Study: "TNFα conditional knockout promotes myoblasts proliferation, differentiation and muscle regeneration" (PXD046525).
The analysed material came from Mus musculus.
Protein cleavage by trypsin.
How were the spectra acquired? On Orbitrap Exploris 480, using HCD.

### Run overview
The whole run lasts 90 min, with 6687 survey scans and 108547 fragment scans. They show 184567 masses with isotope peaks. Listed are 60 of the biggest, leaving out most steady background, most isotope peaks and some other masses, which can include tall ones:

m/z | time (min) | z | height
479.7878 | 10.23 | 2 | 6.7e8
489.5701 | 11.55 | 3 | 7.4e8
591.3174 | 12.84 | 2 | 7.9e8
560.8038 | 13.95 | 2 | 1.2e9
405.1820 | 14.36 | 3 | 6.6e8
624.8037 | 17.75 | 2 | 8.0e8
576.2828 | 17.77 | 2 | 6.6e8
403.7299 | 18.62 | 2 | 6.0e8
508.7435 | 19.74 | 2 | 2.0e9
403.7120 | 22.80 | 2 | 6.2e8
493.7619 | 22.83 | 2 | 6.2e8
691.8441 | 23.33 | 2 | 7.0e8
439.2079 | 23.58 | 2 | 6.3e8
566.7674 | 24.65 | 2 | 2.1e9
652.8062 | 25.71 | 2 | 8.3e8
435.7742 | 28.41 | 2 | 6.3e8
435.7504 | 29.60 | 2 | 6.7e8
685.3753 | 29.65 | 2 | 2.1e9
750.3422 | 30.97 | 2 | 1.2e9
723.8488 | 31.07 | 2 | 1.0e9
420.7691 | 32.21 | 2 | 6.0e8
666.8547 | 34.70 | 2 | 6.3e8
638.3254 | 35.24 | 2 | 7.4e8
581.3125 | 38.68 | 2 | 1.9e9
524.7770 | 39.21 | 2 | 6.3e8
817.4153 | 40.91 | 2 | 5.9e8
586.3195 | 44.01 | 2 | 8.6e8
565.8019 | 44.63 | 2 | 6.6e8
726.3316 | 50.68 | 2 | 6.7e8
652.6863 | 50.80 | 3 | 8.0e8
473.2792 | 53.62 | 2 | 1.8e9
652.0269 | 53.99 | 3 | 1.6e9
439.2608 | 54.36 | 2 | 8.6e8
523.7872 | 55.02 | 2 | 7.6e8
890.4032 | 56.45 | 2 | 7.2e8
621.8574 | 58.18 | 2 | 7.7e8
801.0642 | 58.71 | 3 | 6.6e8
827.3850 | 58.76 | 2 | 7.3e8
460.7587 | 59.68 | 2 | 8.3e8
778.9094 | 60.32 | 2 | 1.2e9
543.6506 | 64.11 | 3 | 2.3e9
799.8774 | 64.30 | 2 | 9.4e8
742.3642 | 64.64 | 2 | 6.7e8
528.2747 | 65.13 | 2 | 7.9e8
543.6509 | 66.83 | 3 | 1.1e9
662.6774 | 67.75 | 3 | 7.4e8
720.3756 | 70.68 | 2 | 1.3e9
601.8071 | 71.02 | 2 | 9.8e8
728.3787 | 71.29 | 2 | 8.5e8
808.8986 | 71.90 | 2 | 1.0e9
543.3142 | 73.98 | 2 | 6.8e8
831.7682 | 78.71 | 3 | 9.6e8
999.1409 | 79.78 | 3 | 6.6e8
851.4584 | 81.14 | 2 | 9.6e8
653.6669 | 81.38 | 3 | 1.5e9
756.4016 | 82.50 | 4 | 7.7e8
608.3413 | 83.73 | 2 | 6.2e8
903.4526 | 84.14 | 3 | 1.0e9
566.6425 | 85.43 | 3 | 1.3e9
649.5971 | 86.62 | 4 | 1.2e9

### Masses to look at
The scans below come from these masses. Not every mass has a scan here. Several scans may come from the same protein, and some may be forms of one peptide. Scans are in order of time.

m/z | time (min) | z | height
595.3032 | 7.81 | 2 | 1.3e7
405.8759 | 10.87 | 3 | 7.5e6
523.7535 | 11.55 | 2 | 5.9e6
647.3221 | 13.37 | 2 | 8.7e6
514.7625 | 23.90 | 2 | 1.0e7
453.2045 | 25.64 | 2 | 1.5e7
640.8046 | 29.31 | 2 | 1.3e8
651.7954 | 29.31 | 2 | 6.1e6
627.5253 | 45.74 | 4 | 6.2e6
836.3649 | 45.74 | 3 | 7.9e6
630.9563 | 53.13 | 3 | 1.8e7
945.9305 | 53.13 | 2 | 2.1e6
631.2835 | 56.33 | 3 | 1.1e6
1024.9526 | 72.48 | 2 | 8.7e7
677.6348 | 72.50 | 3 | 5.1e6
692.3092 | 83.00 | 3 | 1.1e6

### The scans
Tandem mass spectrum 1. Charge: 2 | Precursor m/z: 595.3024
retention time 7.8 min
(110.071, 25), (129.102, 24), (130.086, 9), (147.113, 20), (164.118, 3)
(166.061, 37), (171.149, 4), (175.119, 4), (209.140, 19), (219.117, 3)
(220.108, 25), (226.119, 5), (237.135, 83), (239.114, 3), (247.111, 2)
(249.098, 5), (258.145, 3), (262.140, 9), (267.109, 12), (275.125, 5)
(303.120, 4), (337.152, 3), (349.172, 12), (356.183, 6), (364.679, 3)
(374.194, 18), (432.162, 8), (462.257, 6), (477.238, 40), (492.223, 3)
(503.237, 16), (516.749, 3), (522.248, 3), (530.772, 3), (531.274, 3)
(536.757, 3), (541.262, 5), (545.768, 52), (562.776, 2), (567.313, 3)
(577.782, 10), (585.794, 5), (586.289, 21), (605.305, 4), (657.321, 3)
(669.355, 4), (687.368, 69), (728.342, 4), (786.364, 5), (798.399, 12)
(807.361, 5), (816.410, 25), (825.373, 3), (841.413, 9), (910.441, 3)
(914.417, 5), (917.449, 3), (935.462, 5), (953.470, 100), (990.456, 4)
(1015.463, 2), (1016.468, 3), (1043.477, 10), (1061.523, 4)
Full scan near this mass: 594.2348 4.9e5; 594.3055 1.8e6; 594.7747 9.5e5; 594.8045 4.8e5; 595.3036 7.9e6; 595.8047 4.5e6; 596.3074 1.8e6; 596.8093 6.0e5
Marked peaks: y1 at 147.113 | y2 at 262.140 | y3 at 349.172 | y4 at 462.257 | y6 at 687.368 | y7 at 816.410 | y8 at 953.470 | y8^2 at 477.238 | y9^2 at 545.768 | b2 at 237.135 | b3 at 374.194 | b4 at 503.237 | b6 at 728.342 | b6^2 at 364.679 | b9^2 at 522.248 | y1-H2O at 129.102 | y1-NH3 at 130.086 | y6-H2O at 669.355 | y7-H2O at 798.399 | y8-H2O at 935.462 | b3-H2O at 356.183 | a2 at 209.140 | int(PQ) at 226.119 | int(HE-CO) at 239.114 | int(HE-H2O) at 249.098 | int(HE) at 267.109 | int(HH) at 275.125 | int(HEPQ) at 492.223 | int(PQLSD) at 541.262 | Imm-H at 110.071
ID: VHHEPQLSDK
Conf.: near certain
Could also be: none found

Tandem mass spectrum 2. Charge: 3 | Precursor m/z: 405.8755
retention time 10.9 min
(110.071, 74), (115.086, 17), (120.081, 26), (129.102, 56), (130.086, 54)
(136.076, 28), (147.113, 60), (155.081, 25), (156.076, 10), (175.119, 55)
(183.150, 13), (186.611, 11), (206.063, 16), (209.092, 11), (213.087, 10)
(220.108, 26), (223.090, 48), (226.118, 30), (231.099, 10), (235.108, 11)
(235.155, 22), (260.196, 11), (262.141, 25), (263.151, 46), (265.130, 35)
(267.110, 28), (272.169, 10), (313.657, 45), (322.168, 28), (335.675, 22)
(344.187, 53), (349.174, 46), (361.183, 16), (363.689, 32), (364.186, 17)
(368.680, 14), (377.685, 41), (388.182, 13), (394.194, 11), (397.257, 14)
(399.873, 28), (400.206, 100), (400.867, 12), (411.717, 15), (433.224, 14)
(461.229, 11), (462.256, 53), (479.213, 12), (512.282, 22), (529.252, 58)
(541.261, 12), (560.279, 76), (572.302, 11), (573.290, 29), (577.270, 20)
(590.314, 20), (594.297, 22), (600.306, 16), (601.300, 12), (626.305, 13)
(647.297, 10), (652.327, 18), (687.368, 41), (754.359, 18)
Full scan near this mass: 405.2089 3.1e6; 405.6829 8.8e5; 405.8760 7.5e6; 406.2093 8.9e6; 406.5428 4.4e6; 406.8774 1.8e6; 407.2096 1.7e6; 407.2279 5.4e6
Compared with scan 1, this peptide measures about 26.01 Da heavier. Shared peaks include that scan's y1, y2, y3, y4 and y6. Moved by the same mass, divided by the ion's charge: that scan's b2 to 263.151, b3 to 400.206, b4 to 529.252, b6 to 754.359, b6^2 to 377.685.
Marked peaks: y1 at 147.113 | y2 at 262.141 | y3 at 349.174 | y4 at 462.256 | y5 at 590.314 | y6 at 687.368 | y6^2 at 344.187 | b2 at 263.151 | b3 at 400.206 | b4 at 529.252 | b4^2 at 265.130 | b5 at 626.305 | b5^2 at 313.657 | b6 at 754.359 | b6^2 at 377.685 | y1-H2O at 129.102 | y1-NH3 at 130.086 | y5-H2O at 572.302 | y5-NH3 at 573.290 | y6-NH3^2 at 335.675 | b6-H2O^2 at 368.680 | a2 at 235.155 | parent-H2O^3 at 399.873 | int(PQ) at 226.118 | int(HE) at 267.110 | int(PQLSD) at 541.261 | Imm-H at 110.071
ID: (+26.02)-VHHEPQLSDK
Conf.: very likely
Could also be: none found

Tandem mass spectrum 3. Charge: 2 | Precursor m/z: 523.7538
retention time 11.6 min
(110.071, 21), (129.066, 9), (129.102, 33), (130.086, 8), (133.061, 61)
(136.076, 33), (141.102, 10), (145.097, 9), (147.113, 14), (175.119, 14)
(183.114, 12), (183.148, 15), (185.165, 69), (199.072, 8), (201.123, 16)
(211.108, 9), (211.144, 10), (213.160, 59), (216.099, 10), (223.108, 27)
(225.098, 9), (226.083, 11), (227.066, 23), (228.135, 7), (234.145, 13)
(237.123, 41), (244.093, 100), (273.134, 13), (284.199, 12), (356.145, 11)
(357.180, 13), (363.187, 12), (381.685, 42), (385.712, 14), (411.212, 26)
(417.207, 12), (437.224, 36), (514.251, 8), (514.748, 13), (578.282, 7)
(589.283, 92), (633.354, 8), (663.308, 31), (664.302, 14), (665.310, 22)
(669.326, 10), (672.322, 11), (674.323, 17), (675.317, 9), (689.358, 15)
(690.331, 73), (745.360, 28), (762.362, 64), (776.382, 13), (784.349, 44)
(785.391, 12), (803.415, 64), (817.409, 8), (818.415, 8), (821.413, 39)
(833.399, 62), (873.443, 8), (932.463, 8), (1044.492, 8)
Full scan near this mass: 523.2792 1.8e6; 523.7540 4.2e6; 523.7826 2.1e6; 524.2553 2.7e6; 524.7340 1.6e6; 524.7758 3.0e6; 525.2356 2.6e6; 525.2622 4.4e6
Marked peaks: y1 at 147.113 | y2 at 234.145 | y3 at 363.187 | y5 at 589.283 | y6 at 690.331 | y7 at 803.415 | b2 at 244.093 | b3 at 357.180 | y1-H2O at 129.102 | y1-NH3 at 130.086 | y6-H2O at 672.322 | b2-H2O at 226.083 | b2-NH3 at 227.066 | a2 at 216.099 | parent-H2O^2 at 514.748 | int(PEE) at 356.145
ID: DQLTPEESK
Conf.: near certain
Could also be: none found

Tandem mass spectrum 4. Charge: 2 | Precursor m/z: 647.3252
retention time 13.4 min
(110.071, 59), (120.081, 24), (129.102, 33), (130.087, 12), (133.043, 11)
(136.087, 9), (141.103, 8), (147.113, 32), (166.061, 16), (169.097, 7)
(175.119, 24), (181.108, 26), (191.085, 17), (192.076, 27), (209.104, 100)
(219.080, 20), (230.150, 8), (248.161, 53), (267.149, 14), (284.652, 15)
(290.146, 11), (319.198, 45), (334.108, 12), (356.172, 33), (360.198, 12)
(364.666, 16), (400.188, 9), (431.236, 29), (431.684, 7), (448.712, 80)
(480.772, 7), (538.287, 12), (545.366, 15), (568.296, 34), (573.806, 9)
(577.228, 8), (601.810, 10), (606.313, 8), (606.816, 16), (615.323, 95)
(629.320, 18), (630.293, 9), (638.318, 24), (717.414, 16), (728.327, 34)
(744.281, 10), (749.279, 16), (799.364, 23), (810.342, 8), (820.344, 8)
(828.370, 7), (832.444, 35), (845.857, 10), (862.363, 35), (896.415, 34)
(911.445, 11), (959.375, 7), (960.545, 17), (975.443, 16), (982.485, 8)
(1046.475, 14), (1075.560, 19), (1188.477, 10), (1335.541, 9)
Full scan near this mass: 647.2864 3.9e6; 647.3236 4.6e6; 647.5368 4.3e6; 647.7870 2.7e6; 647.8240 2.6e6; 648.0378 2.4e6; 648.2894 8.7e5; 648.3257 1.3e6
Marked peaks: y1 at 147.113 | y2 at 248.161 | y3 at 319.198 | y5 at 545.366 | y7 at 717.414 | y8 at 832.444 | y9 at 960.545 | y9^2 at 480.772 | y10 at 1075.560 | y10^2 at 538.287 | y11^2 at 573.806 | b2 at 219.080 | b3 at 334.108 | b5 at 577.228 | b7 at 749.279 | b8 at 862.363 | b8^2 at 431.684 | b9 at 975.443 | b10 at 1046.475 | y1-H2O at 129.102 | y1-NH3 at 130.087 | y2-H2O at 230.150 | b9-CH4SO at 911.445 | b10-CH4SO at 982.485 | a2 at 191.085 | parent-CH4SO^2 at 615.323 | parent-H2O^2 at 638.318
ID: M(+15.99)ADKDGDLIATK
Conf.: near certain
Could also be: none found
Probable second peptide in the scan: AHFFTQGSAHSDTTSDPAC(+57.02)HAANR/4 at m/z 647.29, with y1 at 175.119 | b2 at 209.104 | b3 at 356.172 | y3 at 360.198 | y4 at 431.236 | y5 at 568.296 | y6 at 728.327 | y7 at 799.364 | y8 at 896.415

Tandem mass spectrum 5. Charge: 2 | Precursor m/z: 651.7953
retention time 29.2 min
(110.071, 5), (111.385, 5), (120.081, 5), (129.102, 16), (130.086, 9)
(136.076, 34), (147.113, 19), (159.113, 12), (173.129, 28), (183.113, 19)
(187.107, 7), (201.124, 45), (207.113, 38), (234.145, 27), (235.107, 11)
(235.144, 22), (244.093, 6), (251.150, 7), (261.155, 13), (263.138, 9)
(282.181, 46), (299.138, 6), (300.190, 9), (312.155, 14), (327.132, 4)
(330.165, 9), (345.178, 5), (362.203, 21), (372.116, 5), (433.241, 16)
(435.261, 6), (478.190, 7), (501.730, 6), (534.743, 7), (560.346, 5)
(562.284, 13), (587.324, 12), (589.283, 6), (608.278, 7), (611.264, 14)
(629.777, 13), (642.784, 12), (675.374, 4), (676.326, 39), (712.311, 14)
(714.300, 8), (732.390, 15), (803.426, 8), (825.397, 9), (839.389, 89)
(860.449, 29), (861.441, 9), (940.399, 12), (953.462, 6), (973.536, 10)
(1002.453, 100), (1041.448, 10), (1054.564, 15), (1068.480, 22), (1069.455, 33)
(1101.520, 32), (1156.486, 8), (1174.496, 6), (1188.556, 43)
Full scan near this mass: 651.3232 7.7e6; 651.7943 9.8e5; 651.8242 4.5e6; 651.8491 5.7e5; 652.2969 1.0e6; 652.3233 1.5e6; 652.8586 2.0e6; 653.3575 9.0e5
Marked peaks: y1 at 147.113 | y2 at 234.145 | y5 at 611.264 | y6 at 712.311 | y7 at 825.397 | y8 at 953.462 | y9 at 1068.480 | y9^2 at 534.743 | y10^2 at 608.278 | b2 at 235.107 | b4 at 478.190 | b8 at 940.399 | b9 at 1069.455 | b10 at 1156.486 | y1-H2O at 129.102 | y1-NH3 at 130.086 | y3-H2O at 345.178 | a2 at 207.113 | a9 at 1041.448 | parent-H2O^2 at 642.784 | Imm-F at 120.081
ID: SFDQLTPEESK, carrying a sodium ion in place of a proton (+21.982 Da) at an undetermined site
Conf.: very likely
Could also be: none found

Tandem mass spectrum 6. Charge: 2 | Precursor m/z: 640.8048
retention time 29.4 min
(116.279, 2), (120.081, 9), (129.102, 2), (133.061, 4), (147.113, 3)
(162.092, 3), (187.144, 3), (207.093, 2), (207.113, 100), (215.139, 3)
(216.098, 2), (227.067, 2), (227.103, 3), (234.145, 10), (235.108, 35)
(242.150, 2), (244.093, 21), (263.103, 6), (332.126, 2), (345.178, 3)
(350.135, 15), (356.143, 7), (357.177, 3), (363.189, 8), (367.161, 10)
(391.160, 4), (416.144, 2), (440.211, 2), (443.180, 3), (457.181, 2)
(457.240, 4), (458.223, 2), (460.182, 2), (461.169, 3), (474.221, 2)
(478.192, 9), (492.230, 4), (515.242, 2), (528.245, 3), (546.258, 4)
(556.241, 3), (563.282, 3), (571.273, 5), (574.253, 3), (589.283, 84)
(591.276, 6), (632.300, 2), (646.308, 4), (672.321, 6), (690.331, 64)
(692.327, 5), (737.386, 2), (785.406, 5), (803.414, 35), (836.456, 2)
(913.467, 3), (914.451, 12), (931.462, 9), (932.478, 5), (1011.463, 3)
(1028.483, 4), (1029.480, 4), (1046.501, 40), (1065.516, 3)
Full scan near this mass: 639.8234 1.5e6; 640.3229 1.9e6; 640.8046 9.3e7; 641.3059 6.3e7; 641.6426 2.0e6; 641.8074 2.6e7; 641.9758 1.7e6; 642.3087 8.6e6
Relative to scan 5, the neutral mass is about 21.98 Da lighter. Shared peaks include that scan's b2, b4, y1 and y2. Moved by the same mass: scan 5's y5 to 589.283, y6 to 690.331, y7 to 803.414, y9 to 1046.501.
Marked peaks: y1 at 147.113 | y2 at 234.145 | y3 at 363.189 | y4 at 492.230 | y5 at 589.283 | y6 at 690.331 | y7 at 803.414 | y9 at 1046.501 | b2 at 235.108 | b3 at 350.135 | b4 at 478.192 | b5 at 591.276 | b6 at 692.327 | y1-H2O at 129.102 | y3-H2O at 345.178 | y4-H2O at 474.221 | y5-H2O at 571.273 | y6-H2O at 672.321 | y7-H2O at 785.406 | y8-H2O at 913.467 | y8-NH3 at 914.451 | y8-H2O^2 at 457.240 | y9-H2O at 1028.483 | y9-NH3 at 1029.480 | y9-NH3^2 at 515.242 | b3-H2O at 332.126 | b4-H2O at 460.182 | b4-NH3 at 461.169 | b5-NH3 at 574.253 | a2 at 207.113 | a5 at 563.282 | int(LT-CO) at 187.144 | int(LT) at 215.139 | int(DQ-CO) at 216.098 | int(PE) at 227.103 | int(QL) at 242.150 | int(DQ) at 244.093 | int(FD) at 263.103 | int(PEE) at 356.143 | int(DQL) at 357.177 | int(FDQ) at 391.160 | int(PEES) at 443.180 | int(DQLT) at 458.223 | Imm-F at 120.081
ID: SFDQLTPEESK
Conf.: near certain
Could also be: none found

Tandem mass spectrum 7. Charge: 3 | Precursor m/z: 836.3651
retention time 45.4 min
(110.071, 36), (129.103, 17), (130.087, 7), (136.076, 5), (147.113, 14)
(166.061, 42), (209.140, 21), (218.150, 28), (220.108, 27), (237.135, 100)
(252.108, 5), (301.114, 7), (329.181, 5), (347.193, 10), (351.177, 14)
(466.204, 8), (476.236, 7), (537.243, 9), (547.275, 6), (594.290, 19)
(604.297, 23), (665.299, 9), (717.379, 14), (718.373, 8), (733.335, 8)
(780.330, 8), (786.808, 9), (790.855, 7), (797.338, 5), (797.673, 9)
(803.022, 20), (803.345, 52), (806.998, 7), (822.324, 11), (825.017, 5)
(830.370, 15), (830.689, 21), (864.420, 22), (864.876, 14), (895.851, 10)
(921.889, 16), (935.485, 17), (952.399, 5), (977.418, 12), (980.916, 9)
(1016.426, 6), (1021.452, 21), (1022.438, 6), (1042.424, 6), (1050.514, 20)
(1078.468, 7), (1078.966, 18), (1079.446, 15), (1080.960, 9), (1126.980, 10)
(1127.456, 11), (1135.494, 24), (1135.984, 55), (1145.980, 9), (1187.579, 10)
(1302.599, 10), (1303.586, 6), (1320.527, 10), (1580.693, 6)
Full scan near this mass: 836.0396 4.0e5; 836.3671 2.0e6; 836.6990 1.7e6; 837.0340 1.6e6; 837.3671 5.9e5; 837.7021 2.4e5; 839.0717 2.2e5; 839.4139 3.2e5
Marked peaks: y1 at 147.113 | y2 at 218.150 | y3 at 347.193 | y4 at 476.236 | y5 at 547.275 | y6 at 604.297 | y7 at 717.379 | y9 at 935.485 | y10 at 1050.514 | y11 at 1187.579 | y11^2 at 594.290 | y12 at 1302.599 | y13^2 at 733.335 | y14 at 1580.693 | y14^2 at 790.855 | y16^2 at 921.889 | y18^2 at 1021.452 | y19^2 at 1078.966 | y20^2 at 1135.984 | y21^3 at 803.345 | b2 at 237.135 | b3 at 351.177 | b4 at 466.204 | b5 at 537.243 | b6 at 665.299 | b7 at 780.330 | b9 at 1042.424 | b11 at 1320.527 | b13^2 at 786.808 | b14^2 at 822.324 | b15^2 at 895.851 | b16^2 at 952.399 | b17^2 at 980.916 | b18^2 at 1016.426 | b19^2 at 1080.960 | y1-H2O at 129.103 | y1-NH3 at 130.087 | y3-H2O at 329.181 | y17-NH3^2 at 977.418 | y20-H2O^2 at 1126.980 | y20-NH3^2 at 1127.456 | a2 at 209.140 | parent-H2O^3 at 830.370 | parent-NH3^3 at 830.689 | int(HN) at 252.108 | int(NDA) at 301.114 | Imm-H at 110.071 | Imm-Y at 136.076
ID: VHNDAQN(+0.98)FDYDHDAFLGAEEAK
Conf.: near certain
Could also be: none found

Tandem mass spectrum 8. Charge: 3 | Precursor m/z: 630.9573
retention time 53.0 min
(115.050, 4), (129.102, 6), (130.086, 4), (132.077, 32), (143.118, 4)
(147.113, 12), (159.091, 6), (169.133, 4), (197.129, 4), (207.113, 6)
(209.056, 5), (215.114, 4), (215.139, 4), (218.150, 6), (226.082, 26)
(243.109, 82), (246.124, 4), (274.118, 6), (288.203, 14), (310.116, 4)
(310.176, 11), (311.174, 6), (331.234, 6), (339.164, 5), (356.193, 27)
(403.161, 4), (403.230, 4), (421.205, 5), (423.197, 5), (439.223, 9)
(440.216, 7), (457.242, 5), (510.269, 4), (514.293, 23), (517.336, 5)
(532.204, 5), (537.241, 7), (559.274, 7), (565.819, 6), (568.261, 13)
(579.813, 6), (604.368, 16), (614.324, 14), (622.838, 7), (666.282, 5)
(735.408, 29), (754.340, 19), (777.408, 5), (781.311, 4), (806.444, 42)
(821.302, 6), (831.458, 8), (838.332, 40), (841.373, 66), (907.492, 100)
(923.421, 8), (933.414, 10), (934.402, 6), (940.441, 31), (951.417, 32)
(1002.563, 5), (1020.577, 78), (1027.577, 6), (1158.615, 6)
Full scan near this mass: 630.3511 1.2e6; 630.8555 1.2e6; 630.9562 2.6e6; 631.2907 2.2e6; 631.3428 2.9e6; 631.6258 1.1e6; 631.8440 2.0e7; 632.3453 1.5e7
Marked peaks: y1 at 147.113 | y2 at 310.176 | y3 at 439.223 | y4 at 568.261 | y5 at 754.340 | y6 at 841.373 | y7 at 940.441 | b3 at 310.116 | b4 at 423.197 | b5 at 537.241 | b6 at 666.282 | b7 at 781.311 | b8 at 838.332 | b9 at 951.417 | y1-H2O at 129.102 | y1-NH3 at 130.086 | y3-H2O at 421.205 | y7-NH3 at 923.421 | b8-NH3 at 821.302 | b9-H2O at 933.414 | int(SWE) at 403.161 | int(SWEE) at 532.204 | Imm-W at 159.091
ID: GHDLNEDGLVSWEEYK
Conf.: near certain
Could also be: none found
Probable second peptide in the scan: NQLTAMSSVLAK/2 at m/z 631.84, with y2 at 218.150 | b2 at 243.109 | y3 at 331.234 | b3 at 356.193 | b4 at 457.242 | y5 at 517.336 | y6 at 604.368 | y7 at 735.408 | y8 at 806.444 | y9 at 907.492 | y10 at 1020.577

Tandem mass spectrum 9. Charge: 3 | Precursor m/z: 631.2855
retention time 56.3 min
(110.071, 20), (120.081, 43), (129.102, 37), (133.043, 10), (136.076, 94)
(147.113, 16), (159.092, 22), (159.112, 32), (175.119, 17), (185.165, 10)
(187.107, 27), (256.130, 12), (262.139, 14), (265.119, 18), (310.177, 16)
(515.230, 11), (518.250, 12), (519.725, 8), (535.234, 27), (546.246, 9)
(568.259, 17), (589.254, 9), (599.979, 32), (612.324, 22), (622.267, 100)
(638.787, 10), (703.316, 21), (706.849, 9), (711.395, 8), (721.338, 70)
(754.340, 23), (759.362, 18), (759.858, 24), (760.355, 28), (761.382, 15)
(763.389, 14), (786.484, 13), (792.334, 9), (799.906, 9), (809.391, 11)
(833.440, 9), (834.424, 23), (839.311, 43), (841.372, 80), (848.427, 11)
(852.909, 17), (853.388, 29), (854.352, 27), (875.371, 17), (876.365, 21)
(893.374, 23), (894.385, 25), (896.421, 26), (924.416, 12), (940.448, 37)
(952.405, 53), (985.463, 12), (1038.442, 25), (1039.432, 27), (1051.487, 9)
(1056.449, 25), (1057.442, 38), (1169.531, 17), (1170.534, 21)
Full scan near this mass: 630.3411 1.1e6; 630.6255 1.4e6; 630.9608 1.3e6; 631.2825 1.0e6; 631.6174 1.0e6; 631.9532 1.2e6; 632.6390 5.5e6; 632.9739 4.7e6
Relative to scan 8, this peptide measures about 0.98 Da heavier. Shared peaks include scan 8's y1, y2, y4, y5, y6 and y7. Moved by the same mass: scan 8's b8 to 839.311, b9 to 952.405.
Marked peaks: y1 at 147.113 | y2 at 310.177 | y4 at 568.259 | y5 at 754.340 | y6 at 841.372 | y7 at 940.448 | b8 at 839.311 | b9 at 952.405 | b10 at 1051.487 | y1-H2O at 129.102 | Imm-H at 110.071 | Imm-Y at 136.076 | Imm-W at 159.092
ID: GHDLN(+0.98)EDGLVSWEEYK
Conf.: likely
Could also be: none found

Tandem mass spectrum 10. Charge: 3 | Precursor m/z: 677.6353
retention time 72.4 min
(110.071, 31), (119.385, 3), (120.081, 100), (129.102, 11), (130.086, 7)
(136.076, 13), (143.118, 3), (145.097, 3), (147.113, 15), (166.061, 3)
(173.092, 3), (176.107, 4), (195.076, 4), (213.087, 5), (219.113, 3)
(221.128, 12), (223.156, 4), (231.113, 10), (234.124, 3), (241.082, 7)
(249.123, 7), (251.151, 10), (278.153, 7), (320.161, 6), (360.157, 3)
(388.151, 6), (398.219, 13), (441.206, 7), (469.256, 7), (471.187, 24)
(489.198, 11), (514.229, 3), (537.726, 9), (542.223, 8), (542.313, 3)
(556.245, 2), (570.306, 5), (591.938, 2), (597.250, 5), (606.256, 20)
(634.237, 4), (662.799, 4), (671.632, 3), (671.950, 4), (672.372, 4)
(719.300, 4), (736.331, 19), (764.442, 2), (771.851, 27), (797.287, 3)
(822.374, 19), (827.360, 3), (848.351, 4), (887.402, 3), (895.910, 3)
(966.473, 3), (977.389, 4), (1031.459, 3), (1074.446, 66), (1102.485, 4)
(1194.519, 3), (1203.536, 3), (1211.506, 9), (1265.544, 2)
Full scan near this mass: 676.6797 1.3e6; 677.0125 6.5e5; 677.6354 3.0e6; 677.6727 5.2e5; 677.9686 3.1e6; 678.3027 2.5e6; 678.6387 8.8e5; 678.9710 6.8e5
Marked peaks: y1 at 147.113 | y2 at 278.153 | y4 at 556.245 | y5 at 719.300 | y5^2 at 360.157 | y6 at 848.351 | y7 at 977.389 | y8 at 1074.446 | y8^2 at 537.726 | y9 at 1211.506 | y9^2 at 606.256 | y10^2 at 662.799 | y11^2 at 736.331 | y12^2 at 771.851 | y13^2 at 822.374 | y14^2 at 895.910 | b2 at 241.082 | b3 at 388.151 | b4 at 489.198 | y1-H2O at 129.102 | y1-NH3 at 130.086 | y9-H2O^2 at 597.250 | y14-NH3^2 at 887.402 | b4-H2O at 471.187 | b5-H2O at 542.223 | a2 at 213.087 | parent-H2O^3 at 671.632 | int(TA-CO) at 145.097 | int(TA) at 173.092 | int(AF) at 219.113 | int(FT-CO) at 221.128 | int(LH-CO) at 223.156 | int(FT-H2O) at 231.113 | int(FT) at 249.123 | int(LH) at 251.151 | int(FTA) at 320.161 | int(FLH) at 398.219 | int(AFLH) at 469.256 | int(PEEYD) at 634.237 | Imm-H at 110.071 | Imm-F at 120.081 | Imm-Y at 136.076
ID: EE(-18.01)FTAFLHPEEYDYMK
Conf.: toss-up
Could also be: E(-18.01)EFTAFLHPEEYDYMK, toss-up

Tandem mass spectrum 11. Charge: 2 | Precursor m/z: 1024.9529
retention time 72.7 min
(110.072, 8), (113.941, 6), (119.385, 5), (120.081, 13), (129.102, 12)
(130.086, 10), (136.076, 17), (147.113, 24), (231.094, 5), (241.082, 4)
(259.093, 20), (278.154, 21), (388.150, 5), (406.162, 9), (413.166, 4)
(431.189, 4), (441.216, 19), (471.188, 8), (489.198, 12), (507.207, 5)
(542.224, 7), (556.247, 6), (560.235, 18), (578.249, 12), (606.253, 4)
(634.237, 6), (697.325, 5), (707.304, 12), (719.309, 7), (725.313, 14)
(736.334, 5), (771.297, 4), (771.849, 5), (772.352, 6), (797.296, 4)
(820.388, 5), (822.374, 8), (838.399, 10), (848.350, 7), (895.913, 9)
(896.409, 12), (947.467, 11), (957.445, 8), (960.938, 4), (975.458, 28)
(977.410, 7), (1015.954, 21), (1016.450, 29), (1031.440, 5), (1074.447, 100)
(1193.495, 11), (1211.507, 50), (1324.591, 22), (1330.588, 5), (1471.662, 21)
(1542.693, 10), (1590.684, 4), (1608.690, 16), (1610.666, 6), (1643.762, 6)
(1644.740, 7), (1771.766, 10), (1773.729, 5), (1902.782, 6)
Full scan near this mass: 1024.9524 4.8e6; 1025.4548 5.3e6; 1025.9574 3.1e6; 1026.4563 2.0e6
Marked peaks: y1 at 147.113 | y2 at 278.154 | y3 at 441.216 | y4 at 556.247 | y5 at 719.309 | y6 at 848.350 | y8 at 1074.447 | y9 at 1211.507 | y9^2 at 606.253 | y10 at 1324.591 | y11 at 1471.662 | y11^2 at 736.334 | y12 at 1542.693 | y12^2 at 771.849 | y13 at 1643.762 | y13^2 at 822.374 | y14^2 at 895.913 | b2 at 259.093 | b3 at 406.162 | b4 at 507.207 | b5 at 578.249 | b6 at 725.313 | b7 at 838.399 | b8 at 975.458 | b11 at 1330.588 | b13 at 1608.690 | b14 at 1771.766 | b15 at 1902.782 | y1-H2O at 129.102 | y1-NH3 at 130.086 | y9-H2O at 1193.495 | b2-H2O at 241.082 | b3-H2O at 388.150 | b4-H2O at 489.198 | b5-H2O at 560.235 | b6-H2O at 707.304 | b7-H2O at 820.388 | b8-H2O at 957.445 | b13-H2O at 1590.684 | a2 at 231.094 | a6 at 697.325 | a8 at 947.467 | parent-H2O^2 at 1015.954 | parent-NH3^2 at 1016.450 | int(PEEYD) at 634.237 | int(PEEYDY) at 797.296 | Imm-H at 110.072 | Imm-F at 120.081 | Imm-Y at 136.076 | y12^2 13C at 772.352 | y14^2 13C at 896.409
ID: EEFTAFLHPEEYDYMK
Conf.: near certain
Could also be: none found

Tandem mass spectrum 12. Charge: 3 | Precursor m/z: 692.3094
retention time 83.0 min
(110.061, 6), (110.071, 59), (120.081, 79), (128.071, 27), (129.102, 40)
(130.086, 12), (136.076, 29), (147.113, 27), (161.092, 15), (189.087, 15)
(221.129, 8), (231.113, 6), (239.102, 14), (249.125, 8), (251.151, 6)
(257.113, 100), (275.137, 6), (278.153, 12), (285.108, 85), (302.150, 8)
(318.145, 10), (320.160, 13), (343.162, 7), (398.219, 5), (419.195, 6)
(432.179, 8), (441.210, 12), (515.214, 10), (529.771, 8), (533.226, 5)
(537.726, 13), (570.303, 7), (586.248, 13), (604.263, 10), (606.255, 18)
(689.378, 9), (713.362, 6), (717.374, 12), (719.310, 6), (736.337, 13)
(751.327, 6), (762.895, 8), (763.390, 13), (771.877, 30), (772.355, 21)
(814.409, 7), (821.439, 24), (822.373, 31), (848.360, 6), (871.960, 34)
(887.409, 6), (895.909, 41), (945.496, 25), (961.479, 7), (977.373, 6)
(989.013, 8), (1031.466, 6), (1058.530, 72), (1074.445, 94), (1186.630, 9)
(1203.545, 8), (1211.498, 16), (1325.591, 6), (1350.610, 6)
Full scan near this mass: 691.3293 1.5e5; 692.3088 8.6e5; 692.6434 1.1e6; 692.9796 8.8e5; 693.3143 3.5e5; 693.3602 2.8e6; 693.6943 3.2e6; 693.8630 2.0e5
Compared with scan 11, this peptide measures about 26.02 Da heavier. The peaks in common include scan 11's y5, y6, y8, y9, y9^2, y11^2, y13^2 and y14^2. Moved by the same mass: scan 11's b2 to 285.108, b3 to 432.179, b4 to 533.226, b5 to 604.263, b6 to 751.327.
Marked peaks: y1 at 147.113 | y2 at 278.153 | y3 at 441.210 | y5 at 719.310 | y6 at 848.360 | y8 at 1074.445 | y8^2 at 537.726 | y9 at 1211.498 | y9^2 at 606.255 | y11^2 at 736.337 | y13^2 at 822.373 | y14^2 at 895.909 | b2 at 285.108 | b3 at 432.179 | b4 at 533.226 | b5 at 604.263 | b6 at 751.327 | y1-H2O at 129.102 | y1-NH3 at 130.086 | b4-H2O at 515.214 | b5-H2O at 586.248 | a1 at 128.071 | a2 at 257.113 | int(FT-CO) at 221.129 | int(FT-H2O) at 231.113 | int(FT) at 249.125 | int(LH) at 251.151 | int(FTA-H2O) at 302.150 | int(FTA) at 320.160 | int(FLH) at 398.219 | Imm-H at 110.071 | Imm-F at 120.081 | Imm-Y at 136.076
ID: (+26.02)-EEFTAFLHPEEYDYMK
Conf.: very likely
Could also be: none found

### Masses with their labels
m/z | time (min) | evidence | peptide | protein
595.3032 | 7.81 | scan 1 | VHHEPQLSDK | Calu
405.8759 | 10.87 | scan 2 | (+26.02)-VHHEPQLSDK | Calu
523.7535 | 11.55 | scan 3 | DQLTPEESK | Calu
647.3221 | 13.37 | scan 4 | M(+15.99)ADKDGDLIATK | Calu
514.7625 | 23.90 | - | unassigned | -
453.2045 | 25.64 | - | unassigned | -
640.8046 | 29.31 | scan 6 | SFDQLTPEESK | Calu
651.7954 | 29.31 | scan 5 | SFDQLTPEESK with a sodium ion in place of a proton (+21.982 Da) (unlocalised) | Calu
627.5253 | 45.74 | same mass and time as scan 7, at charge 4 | VHNDAQN(+0.98)FDYDHDAFLGAEEAK | Calu
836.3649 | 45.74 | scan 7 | VHNDAQN(+0.98)FDYDHDAFLGAEEAK | Calu
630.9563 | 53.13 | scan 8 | GHDLNEDGLVSWEEYK | Calu
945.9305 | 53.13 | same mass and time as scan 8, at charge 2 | GHDLNEDGLVSWEEYK | Calu
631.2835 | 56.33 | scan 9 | GHDLN(+0.98)EDGLVSWEEYK (uncertain) | Calu, if the peptide is right
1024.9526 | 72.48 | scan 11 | EEFTAFLHPEEYDYMK | Calu
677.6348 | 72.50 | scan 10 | EE(-18.01)FTAFLHPEEYDYMK (site uncertain) | Calu
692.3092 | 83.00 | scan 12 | (+26.02)-EEFTAFLHPEEYDYMK | Calu

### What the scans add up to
- Scans 1, 2, 3, 4, 5, 6, 7, 8, 10, 11 and 12: 7 peptides of Calumenin (Calu, O35887). These scans cover residues 28-70, 115-130 and 162-189 of its 315 residues. Scan 9 may belong here too.